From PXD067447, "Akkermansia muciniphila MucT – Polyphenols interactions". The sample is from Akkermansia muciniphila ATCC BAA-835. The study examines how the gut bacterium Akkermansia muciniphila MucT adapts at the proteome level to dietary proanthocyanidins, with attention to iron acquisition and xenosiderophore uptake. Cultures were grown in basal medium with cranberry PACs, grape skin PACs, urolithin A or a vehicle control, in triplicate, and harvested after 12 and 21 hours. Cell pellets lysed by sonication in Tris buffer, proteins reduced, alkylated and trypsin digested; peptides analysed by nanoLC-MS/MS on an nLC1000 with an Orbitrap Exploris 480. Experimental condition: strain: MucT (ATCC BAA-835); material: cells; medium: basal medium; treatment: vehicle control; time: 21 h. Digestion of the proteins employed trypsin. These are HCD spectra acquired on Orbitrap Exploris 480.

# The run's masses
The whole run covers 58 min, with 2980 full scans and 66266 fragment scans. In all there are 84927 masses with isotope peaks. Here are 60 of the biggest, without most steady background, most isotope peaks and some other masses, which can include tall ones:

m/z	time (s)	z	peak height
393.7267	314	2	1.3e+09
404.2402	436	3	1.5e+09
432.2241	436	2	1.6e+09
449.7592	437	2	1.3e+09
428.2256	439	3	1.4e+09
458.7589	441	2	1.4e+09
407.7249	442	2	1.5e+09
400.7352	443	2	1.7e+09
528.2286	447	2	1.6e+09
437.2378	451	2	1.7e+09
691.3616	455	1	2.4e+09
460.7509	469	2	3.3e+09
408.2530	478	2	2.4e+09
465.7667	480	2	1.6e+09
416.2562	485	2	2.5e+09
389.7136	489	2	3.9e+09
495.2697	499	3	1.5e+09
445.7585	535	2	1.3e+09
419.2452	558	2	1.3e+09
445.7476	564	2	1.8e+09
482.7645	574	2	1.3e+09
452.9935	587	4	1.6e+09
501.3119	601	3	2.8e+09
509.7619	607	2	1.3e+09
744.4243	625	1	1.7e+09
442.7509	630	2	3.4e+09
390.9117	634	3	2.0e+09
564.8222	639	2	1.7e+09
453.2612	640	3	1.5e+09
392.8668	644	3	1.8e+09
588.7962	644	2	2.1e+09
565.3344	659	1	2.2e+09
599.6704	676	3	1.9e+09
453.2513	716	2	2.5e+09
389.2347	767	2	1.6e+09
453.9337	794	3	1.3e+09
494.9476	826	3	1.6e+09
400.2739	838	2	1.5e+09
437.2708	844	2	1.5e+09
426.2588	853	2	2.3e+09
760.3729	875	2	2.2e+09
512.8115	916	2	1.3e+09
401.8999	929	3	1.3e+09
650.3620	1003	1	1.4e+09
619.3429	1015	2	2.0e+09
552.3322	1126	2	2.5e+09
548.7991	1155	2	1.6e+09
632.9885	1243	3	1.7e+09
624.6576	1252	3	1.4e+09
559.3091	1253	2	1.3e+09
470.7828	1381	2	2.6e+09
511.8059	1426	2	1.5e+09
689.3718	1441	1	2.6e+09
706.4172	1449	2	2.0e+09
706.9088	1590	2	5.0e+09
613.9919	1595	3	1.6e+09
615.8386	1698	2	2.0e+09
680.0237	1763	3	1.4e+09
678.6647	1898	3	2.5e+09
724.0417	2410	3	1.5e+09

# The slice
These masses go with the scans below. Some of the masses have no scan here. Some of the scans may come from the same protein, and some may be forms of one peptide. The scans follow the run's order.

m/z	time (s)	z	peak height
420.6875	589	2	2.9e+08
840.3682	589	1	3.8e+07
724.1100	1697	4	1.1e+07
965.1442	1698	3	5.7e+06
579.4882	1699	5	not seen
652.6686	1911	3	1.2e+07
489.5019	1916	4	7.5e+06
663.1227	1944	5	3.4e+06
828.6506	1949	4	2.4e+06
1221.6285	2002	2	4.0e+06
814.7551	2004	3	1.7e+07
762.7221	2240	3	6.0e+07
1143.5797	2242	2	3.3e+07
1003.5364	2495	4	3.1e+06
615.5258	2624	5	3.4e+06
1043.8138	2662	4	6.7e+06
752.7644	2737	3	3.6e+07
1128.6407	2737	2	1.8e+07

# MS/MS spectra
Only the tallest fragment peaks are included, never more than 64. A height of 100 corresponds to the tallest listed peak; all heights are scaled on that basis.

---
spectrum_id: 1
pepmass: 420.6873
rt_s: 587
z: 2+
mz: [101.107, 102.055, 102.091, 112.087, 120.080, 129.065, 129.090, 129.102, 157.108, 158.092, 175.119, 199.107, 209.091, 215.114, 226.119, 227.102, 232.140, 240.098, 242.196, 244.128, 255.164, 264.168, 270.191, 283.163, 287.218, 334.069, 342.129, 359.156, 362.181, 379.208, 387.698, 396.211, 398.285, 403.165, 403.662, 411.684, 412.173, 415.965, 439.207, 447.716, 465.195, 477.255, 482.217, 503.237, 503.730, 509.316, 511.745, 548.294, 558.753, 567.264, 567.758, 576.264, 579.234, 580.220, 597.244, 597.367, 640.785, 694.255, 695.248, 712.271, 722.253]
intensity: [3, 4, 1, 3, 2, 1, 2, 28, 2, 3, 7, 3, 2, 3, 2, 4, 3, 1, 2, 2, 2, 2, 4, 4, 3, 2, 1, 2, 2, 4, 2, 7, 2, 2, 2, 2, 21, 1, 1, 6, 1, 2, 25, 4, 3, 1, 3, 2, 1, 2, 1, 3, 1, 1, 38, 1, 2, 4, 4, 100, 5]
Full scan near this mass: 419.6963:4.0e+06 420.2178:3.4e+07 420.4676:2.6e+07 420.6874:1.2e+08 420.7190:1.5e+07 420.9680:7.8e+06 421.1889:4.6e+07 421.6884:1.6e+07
Assignments:
y6	712.271
y5	597.244
y4	482.217
parent-17^2	412.173
y1	175.119
y3	379.208
b2-17	227.102
y6-17	695.248
y6-18	694.255
a1	101.107
y2-17	215.114
y2	232.140
R-17 immonium	112.087
y1-17	158.092
parent-18^2	411.684
y3-17	362.181
b2	244.128
F immonium	120.080
b2-18	226.119
int. DDC	334.069
b3	359.156
y1-18	157.108
y4-17	465.195
y5-17	580.220
b3-17	342.129
y5-18	579.234
ID: KDDCFGR
How sure: secure, 99%

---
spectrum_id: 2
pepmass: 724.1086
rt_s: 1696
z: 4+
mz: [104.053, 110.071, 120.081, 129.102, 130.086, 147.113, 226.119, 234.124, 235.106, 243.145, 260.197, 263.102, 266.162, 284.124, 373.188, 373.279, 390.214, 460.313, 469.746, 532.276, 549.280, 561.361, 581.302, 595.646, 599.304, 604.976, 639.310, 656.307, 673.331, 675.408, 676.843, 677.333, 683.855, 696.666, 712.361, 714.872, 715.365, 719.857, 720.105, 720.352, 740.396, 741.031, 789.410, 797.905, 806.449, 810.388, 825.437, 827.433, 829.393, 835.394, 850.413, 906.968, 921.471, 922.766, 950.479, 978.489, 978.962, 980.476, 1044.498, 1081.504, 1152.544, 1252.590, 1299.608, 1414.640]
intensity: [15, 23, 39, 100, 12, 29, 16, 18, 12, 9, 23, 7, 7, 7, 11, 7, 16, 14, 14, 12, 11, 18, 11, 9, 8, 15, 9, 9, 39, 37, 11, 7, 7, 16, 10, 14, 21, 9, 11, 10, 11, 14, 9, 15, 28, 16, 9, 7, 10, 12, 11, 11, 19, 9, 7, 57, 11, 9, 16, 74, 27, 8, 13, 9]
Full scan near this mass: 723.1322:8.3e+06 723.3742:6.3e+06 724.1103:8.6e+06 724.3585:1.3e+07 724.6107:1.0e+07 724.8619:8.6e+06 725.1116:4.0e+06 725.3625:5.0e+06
Assignments:
y1-18	129.102
y10	1081.504
y9	978.489
F immonium	120.081
b6	673.331
y6	675.408
y1	147.113
y7	806.449
y11	1152.544
y2	260.197
H immonium	110.071
y8	921.471
y5	561.361
b7	810.388
b3	390.214
b18^2	1044.498
b18^3	696.666
b2-17	226.119
b15^3	604.976
b13^2	797.905
M immonium	104.053
y19^3	741.031
b8^2	469.746
y4	460.313
y12	1299.608
y1-17	130.086
y22^3	835.394
int. DF-28	235.106
b13^3	532.276
int. PADHK	549.280
b15^2	906.968
b3-17	373.188
parent-17^4+i	720.105
b14^3	581.302
b12^2	740.396
parent-17^4+2i	720.352
y7-17	789.410
b16^3	639.310
parent-17^4	719.857
y13	1414.640
b2	243.145
b6-17	656.307
y22^2	1252.590
int. PAD	284.124
int. HK	266.162
int. DF	263.102
y3	373.279
b11^2	683.855
ID: KNFPADHKWNKLDFACGDMNTSIIK
How sure: secure, 99%

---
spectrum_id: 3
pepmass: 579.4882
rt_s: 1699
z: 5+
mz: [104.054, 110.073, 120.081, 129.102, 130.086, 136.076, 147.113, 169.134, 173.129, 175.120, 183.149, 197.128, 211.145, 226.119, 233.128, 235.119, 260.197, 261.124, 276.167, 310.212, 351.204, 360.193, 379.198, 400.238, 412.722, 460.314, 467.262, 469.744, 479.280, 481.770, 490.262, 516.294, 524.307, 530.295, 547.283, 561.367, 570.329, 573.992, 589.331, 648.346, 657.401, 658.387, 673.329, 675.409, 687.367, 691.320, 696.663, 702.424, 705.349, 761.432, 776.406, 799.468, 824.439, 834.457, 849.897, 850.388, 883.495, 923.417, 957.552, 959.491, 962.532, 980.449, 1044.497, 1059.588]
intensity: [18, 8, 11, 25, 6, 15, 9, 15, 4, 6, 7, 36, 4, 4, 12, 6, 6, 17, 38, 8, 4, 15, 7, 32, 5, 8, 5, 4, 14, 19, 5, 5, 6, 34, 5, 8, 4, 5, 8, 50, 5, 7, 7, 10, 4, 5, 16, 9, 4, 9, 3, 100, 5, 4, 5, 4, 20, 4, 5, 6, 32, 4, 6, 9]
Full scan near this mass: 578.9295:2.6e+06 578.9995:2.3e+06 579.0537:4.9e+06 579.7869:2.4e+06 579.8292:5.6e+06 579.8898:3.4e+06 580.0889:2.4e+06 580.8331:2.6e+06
Same neutral mass as scan 2, in a different charge state and at about the same time. The peaks in common include that scan's b8^2, b18^2, b18^3, y1, y2, y4, y5 and y6.
Assignments:
y1-18	129.102
M immonium	104.054
b18^3	696.663
F immonium	120.081
y6	675.409
y1	147.113
y5	561.367
H immonium	110.073
y4	460.314
b6	673.329
y6-17	658.387
y2	260.197
b18^2	1044.497
y1-17	130.086
y6-18	657.401
b2-17	226.119
b8^2	469.744
ID: KNFPADHKWNKLDFACGDMNTSIIK
How sure: probable, 90%

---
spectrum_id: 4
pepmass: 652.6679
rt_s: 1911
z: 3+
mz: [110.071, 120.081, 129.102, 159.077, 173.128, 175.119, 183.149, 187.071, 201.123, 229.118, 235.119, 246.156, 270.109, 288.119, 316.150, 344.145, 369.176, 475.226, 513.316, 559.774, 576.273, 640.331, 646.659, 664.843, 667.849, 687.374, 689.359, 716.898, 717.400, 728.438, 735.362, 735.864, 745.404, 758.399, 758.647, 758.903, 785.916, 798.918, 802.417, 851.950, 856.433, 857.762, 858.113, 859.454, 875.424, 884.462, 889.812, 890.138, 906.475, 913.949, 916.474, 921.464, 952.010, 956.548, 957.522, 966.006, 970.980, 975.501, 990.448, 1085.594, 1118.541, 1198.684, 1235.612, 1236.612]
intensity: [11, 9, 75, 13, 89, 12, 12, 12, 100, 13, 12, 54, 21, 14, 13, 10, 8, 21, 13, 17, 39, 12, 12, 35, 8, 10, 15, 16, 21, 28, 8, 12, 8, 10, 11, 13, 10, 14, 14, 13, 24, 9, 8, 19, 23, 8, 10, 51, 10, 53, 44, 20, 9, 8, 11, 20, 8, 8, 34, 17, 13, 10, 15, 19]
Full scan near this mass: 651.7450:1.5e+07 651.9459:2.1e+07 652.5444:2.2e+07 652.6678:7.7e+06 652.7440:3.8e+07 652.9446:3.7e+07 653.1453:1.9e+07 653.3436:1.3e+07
Assignments:
y17^2	913.949
y16^2	856.433
y9	921.464
y15^2	798.918
y5	513.316
y1	175.119
parent-17^3	646.659
y7	687.374
F immonium	120.081
ID: KDDCFGRLVSFSSPALGR isolated at M+1
How sure: probable, 90%

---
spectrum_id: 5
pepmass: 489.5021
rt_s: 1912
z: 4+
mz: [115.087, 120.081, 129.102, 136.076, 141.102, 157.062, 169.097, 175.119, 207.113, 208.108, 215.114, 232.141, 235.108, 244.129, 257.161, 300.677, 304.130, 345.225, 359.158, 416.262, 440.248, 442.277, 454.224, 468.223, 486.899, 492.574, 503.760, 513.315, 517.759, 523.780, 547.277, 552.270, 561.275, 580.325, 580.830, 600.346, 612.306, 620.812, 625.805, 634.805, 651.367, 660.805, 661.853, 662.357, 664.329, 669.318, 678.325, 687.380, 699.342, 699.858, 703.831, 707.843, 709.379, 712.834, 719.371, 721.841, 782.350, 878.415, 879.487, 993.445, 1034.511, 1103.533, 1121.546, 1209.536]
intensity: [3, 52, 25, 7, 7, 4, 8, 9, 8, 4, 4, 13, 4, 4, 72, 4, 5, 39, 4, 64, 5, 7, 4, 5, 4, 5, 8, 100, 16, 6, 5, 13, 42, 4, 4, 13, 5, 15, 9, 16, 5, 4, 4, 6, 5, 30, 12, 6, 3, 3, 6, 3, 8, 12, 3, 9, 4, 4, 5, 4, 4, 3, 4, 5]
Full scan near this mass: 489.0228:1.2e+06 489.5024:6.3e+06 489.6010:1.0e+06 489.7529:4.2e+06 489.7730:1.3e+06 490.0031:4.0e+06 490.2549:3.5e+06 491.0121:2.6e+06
Against scan 1, the neutral mass is about 1114.62 Da heavier. Shared peaks include scan 1's b2, b3, y1 and y2.
Assignments:
y5	513.315
y5^2	257.161
y4	416.262
F immonium	120.081
b10^2	561.275
y3	345.225
b12-18^2	669.318
b9^2	517.759
b11^2	634.805
b10-18^2	552.270
y2	232.141
y6	600.346
b12^2	678.325
b13-18^2	712.834
y1	175.119
b13^2	721.841
b11-18^2	625.805
int. PA	169.097
int. SF-28	207.113
int. PA-28	141.102
y7	687.380
b8^2	468.223
int. SF	235.108
y6^2	300.677
y2-17	215.114
b9	1034.511
b3	359.158
b10	1121.546
b2	244.129
b10-18	1103.533
ID: KDDCFGRLVSFSSPALGR
How sure: secure, 99%

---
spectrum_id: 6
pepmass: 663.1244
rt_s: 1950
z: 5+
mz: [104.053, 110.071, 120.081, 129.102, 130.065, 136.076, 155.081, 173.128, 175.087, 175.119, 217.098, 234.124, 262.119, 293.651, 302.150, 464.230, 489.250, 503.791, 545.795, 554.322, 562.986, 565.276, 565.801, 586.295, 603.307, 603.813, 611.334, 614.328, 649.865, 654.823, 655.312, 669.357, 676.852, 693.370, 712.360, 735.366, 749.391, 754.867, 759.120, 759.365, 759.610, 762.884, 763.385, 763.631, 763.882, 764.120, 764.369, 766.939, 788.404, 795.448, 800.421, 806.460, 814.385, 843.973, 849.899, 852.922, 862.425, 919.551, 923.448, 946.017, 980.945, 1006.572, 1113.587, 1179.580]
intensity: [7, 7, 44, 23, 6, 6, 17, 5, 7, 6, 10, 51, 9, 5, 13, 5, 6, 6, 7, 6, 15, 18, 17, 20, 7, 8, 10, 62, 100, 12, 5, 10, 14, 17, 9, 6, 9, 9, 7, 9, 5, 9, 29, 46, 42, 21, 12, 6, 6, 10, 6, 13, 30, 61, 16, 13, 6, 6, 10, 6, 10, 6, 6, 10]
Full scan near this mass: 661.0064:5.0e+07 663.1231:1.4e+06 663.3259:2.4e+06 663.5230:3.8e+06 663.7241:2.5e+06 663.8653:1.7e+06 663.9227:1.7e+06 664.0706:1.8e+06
Assignments:
a2	234.124
F immonium	120.081
y15^2	814.385
y5	565.276
y6	693.370
y16^2	849.899
y12^2	676.852
y7	806.460
y18^2	980.945
y11^2	611.334
y17^2	923.448
y14^2	762.884
b2	262.119
H immonium	110.071
y10-17^2	545.795
M immonium	104.053
y9^2	503.791
y1	175.119
y10^2	554.322
y9	1006.572
y8	919.551
y4	464.230
ID: NFPADHKWNKLDFACGDMNTSIIKTTMGR
How sure: secure, 99%

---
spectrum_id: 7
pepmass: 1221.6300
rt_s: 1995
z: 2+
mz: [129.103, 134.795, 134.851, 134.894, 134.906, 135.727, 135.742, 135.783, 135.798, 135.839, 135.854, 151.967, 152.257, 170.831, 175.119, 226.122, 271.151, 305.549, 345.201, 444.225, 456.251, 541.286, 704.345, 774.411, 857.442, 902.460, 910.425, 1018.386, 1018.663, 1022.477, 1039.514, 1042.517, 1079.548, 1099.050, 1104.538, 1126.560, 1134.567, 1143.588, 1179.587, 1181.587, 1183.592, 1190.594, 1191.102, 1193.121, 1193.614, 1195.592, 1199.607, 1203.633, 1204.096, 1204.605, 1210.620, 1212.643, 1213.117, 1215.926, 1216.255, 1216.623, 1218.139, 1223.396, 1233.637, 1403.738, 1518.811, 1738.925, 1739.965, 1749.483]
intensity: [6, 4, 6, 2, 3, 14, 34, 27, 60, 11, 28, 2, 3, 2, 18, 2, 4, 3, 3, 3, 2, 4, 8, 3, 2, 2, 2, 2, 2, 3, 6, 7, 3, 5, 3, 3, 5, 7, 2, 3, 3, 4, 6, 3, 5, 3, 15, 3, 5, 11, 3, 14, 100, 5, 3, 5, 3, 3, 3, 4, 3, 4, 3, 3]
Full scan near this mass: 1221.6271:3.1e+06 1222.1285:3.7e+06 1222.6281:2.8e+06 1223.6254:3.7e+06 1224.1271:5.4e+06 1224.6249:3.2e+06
Assignments:
parent-17^2	1213.117
y1	175.119
parent-18^2	1212.643
b6	704.345
b19^2	1042.517
y21^2	1143.588
b9	1039.514
b21^2	1134.567
b20^2	1099.050
y11-17	1216.623
y13	1403.738
b5	541.286
y16	1738.925
b2	271.151
y9	1079.548
b15^2	774.411
y11	1233.637
b9-17	1022.477
y4-17	456.251
b8	902.460
ID: RNGNVYPTHGLGPIAQYMNLAR
How sure: secure, 99%

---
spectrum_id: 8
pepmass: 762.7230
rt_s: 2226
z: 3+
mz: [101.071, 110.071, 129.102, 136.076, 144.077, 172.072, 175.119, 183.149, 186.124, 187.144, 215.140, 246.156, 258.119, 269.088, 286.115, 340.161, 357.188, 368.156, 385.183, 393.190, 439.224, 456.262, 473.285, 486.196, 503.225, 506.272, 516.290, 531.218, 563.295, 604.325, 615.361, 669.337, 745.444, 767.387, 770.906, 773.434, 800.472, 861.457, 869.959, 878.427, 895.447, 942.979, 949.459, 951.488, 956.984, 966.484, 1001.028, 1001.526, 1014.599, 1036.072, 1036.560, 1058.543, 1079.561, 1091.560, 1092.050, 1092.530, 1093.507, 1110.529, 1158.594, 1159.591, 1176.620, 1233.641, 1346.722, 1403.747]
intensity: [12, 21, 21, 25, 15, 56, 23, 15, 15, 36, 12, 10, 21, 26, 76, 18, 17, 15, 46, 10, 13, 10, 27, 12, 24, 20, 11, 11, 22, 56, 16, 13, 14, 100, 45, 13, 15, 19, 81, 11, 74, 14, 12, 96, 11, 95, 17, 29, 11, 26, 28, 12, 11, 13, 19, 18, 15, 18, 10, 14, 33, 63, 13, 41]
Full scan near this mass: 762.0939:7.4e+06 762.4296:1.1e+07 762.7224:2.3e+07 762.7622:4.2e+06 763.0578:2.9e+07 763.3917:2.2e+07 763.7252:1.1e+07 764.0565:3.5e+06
Compared with scan 7, this peptide measures about 156.10 Da lighter. The peaks in common include scan 7's y1, y9, y11 and y13. Shifted by that mass: that scan's b5 to 385.183 (b4 here).
Assignments:
y6	767.387
y17^2	951.488
y8	966.484
y16^2	869.959
b3	286.115
y7	895.447
y11	1233.641
b2	172.072
y5	604.325
b4	385.183
y14^2	770.906
y13	1403.747
y10	1176.620
y18^2+i	1001.526
y4	473.285
b3-17	269.088
Y immonium	136.076
y1	175.119
int. PTHGLG	563.295
a3	258.119
H immonium	110.071
int. PTHGL	506.272
b11-18	1092.530
b11	1110.529
a4	357.188
y18^2	1001.028
b11-17	1093.507
a2	144.077
b4-17	368.156
y10-17	1159.591
y17-17^2	942.979
y12	1346.722
Q immonium	101.071
y8-17	949.459
b5-17	531.218
y9	1079.561
y7-17	878.427
y2	246.156
y4-17	456.262
int. PTHG	393.190
ID: NGNVYPTHGLGPIAQYMNLAR
How sure: secure, 99%
Further peaks fit a co-eluting peptide: TILFRVPWIDDQGKVQVNR, 3+, precursor 762.09. Ions: b2 215.140, y4 516.290, y5 615.361, y7 800.472, y10 1158.594

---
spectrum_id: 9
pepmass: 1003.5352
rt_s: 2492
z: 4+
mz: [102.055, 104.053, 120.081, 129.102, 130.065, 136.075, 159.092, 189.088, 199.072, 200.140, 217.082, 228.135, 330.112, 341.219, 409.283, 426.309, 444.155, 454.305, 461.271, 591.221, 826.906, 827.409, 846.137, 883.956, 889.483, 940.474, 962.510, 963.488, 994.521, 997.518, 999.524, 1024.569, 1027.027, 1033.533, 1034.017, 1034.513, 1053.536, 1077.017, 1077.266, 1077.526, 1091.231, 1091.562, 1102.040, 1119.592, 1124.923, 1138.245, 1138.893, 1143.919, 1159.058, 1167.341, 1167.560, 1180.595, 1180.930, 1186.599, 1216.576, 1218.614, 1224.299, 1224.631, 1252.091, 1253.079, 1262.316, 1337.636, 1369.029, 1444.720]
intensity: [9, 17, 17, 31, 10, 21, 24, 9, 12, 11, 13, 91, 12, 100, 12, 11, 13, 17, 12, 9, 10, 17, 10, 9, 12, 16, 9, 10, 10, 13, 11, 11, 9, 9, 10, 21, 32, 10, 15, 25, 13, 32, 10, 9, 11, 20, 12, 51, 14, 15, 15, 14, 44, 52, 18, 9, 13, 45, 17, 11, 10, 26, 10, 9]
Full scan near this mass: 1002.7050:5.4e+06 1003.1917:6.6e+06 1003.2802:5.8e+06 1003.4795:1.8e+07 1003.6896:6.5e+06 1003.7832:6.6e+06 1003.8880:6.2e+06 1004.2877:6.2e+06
Assignments:
b3	341.219
b2	228.135
y33^3	1186.599
y32^3	1143.919
y34^3+i	1224.631
y30^3+i	1091.562
y29^3	1053.536
y1-18	129.102
W immonium	159.092
Y immonium	136.075
y28^3	1034.513
F immonium	120.081
b4	454.305
y34^3	1224.299
y30^3	1091.231
y4	461.271
y7	889.483
a2	200.140
a4	426.309
y31^3	1124.923
y2-17^2	130.065
E immonium	102.055
ID: LNLIQGTLGTLAGFPTRVAGEKLGNGNYHEWIEGKEK
How sure: probable, 90%

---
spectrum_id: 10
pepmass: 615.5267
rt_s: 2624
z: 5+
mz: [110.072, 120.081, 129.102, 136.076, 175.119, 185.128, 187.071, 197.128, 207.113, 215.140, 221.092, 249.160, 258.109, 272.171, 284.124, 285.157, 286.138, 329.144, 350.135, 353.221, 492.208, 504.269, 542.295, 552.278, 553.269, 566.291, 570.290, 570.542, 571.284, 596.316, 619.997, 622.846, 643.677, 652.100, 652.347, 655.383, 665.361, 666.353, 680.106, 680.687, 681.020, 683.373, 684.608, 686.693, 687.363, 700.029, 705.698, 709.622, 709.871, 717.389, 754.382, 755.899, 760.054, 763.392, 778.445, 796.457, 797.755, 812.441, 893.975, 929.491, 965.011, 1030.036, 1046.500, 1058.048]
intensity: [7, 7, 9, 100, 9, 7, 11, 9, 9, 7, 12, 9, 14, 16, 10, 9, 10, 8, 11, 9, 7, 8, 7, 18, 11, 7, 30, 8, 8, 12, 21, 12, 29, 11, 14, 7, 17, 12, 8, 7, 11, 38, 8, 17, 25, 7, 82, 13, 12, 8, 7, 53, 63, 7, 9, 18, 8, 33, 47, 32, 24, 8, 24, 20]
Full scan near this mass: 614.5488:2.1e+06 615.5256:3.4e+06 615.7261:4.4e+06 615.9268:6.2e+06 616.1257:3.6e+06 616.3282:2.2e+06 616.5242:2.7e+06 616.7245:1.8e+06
Assignments:
Y immonium	136.076
y18^3	705.698
y19^3	760.054
y12^2	755.899
y14^2	893.975
b7	683.373
y13^2	812.441
y15^2	929.491
b6	570.290
y16^3	643.677
y16^2	965.011
y15^3	619.997
y18^2	1058.048
b8	796.457
b6-18	552.278
b7-18	665.361
y17^3	686.693
int. GEA	258.109
y14^3	596.316
int. YG	221.092
b7-17	666.353
y10^2	622.846
int. YGE	350.135
int. GE	187.071
int. IGD	286.138
y1	175.119
b8-18	778.445
b3	285.157
y12^3	504.269
int. GEAA	329.144
a6	542.295
H immonium	110.072
ID: QGVIGDLLYGEAAYIHELRGQMKQVER
How sure: secure, 99%

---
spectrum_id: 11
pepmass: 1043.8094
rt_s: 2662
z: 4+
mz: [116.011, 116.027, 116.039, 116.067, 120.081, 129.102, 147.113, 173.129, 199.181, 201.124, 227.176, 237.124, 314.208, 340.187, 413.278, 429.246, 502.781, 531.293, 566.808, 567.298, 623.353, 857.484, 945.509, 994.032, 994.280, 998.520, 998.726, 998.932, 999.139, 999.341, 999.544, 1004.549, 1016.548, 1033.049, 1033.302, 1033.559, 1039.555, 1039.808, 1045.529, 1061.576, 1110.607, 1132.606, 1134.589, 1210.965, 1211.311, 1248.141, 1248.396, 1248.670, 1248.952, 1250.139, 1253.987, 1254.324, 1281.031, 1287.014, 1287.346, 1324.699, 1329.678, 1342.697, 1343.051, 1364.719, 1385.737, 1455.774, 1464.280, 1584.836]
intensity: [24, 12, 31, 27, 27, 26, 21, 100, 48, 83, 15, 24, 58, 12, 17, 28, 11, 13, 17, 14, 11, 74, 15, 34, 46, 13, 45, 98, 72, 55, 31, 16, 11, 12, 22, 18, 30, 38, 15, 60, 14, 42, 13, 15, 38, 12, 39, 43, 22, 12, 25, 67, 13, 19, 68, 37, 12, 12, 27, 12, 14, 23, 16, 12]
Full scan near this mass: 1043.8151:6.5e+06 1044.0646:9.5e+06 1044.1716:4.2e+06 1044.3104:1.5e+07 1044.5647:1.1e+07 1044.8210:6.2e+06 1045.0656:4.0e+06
Assignments:
a2	173.129
b2	201.124
y8	857.484
y35^3+i	1287.346
y34^3+i	1254.324
y10	1061.576
b3	314.208
int. LI-28	199.181
y11	1132.606
parent-17^4+i	1039.808
y36^3	1324.699
parent-17^4	1039.555
y8^2	429.246
F immonium	120.081
y1-18	129.102
y34^3	1253.987
y1	147.113
y35^3	1287.014
b4	413.278
y11^2	566.808
y9	1004.549
b26^2	1464.280
y33^3	1210.965
int. LI	227.176
y31^3	1110.607
y14-18	1385.737
y10^2	531.293
b37^3	1342.697
b29^2	1584.836
y12^2	623.353
y9^2	502.781
ID: TVLVEWDETSPRPYSRLNLIQGTLGTLAGFPTRVAGEK
How sure: probable, 90%

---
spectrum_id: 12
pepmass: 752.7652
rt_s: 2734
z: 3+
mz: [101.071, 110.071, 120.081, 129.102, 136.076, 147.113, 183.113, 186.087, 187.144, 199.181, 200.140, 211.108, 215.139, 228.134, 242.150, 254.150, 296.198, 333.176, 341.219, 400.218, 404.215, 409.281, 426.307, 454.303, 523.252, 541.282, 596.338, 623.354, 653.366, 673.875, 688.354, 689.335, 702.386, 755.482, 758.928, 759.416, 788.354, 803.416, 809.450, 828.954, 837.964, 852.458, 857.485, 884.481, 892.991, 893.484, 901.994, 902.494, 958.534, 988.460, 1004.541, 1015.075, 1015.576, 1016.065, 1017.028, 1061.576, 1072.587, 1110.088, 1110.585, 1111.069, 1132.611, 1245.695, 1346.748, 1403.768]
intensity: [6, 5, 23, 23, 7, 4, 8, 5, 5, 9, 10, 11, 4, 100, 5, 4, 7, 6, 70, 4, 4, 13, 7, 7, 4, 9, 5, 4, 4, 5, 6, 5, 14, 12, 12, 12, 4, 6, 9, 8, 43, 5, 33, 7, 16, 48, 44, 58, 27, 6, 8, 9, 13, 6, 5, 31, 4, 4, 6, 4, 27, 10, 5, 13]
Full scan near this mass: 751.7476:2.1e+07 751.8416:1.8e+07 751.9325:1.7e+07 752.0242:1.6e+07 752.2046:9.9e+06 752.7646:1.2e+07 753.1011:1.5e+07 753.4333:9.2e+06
Compared with scan 9, the neutral mass is about 1754.84 Da lighter. Recurring here: scan 9's b2, b3 and b4.
Assignments:
b2	228.134
b3	341.219
y18^2+i	902.494
y18-17^2	893.484
y18^2	901.994
y17^2	837.964
y8	857.485
y10	1061.576
y19^2	958.534
y11	1132.611
y1-18	129.102
F immonium	120.081
y18-18^2	892.991
y14^2	702.386
y20^2+i	1015.576
y14	1403.768
y15^2	758.928
b2-17	211.108
a2	200.140
y12	1245.695
y16^2	809.450
y20^2	1015.075
y17-18^2	828.954
b4	454.303
a4	426.307
Q immonium	101.071
y3	333.176
int. TL-28	187.144
y13	1346.748
int. QG	186.087
int. IQ	242.150
y13^2	673.875
int. TL	215.139
y12^2	623.354
y1	147.113
int. IQGT	400.218
y4	404.215
ID: LNLIQGTLGTLAGFPTRVAGEK
How sure: secure, 99%

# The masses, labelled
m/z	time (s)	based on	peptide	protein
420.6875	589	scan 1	KDDCFGR	Amuc_0017
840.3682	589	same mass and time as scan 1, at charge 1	KDDCFGR	Amuc_0017
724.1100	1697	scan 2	KNFPADHKWNKLDFACGDMNTSIIK	Amuc_0017
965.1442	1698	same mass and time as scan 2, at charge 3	KNFPADHKWNKLDFACGDMNTSIIK	Amuc_0017
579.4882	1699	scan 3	KNFPADHKWNKLDFACGDMNTSIIK	Amuc_0017
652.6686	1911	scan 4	KDDCFGRLVSFSSPALGR isolated at M+1	Amuc_0017
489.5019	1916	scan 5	KDDCFGRLVSFSSPALGR	Amuc_0017
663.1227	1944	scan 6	NFPADHKWNKLDFACGDMNTSIIKTTMGR	Amuc_0017
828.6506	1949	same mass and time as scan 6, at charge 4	NFPADHKWNKLDFACGDMNTSIIKTTMGR	Amuc_0017
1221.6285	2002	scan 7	RNGNVYPTHGLGPIAQYMNLAR	Amuc_0017
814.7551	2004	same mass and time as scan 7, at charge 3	RNGNVYPTHGLGPIAQYMNLAR	Amuc_0017
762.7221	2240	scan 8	NGNVYPTHGLGPIAQYMNLAR	Amuc_0017
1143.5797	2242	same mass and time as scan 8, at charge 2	NGNVYPTHGLGPIAQYMNLAR	Amuc_0017
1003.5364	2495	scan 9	LNLIQGTLGTLAGFPTRVAGEKLGNGNYHEWIEGKEK	Amuc_0017
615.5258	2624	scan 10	QGVIGDLLYGEAAYIHELRGQMKQVER	Amuc_0017
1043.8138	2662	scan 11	TVLVEWDETSPRPYSRLNLIQGTLGTLAGFPTRVAGEK	Amuc_0017
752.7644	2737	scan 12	LNLIQGTLGTLAGFPTRVAGEK	Amuc_0017
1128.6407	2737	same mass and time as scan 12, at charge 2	LNLIQGTLGTLAGFPTRVAGEK	Amuc_0017

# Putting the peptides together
- Scans 1, 2, 3, 4, 5, 6, 7, 8, 9, 10, 11 and 12: 10 peptides of Glycosyl hydrolase family 109 protein 1 (Amuc_0017, B2UL75). These scans cover residues 220-246, 259-298 and 304-386 of its 481 residues.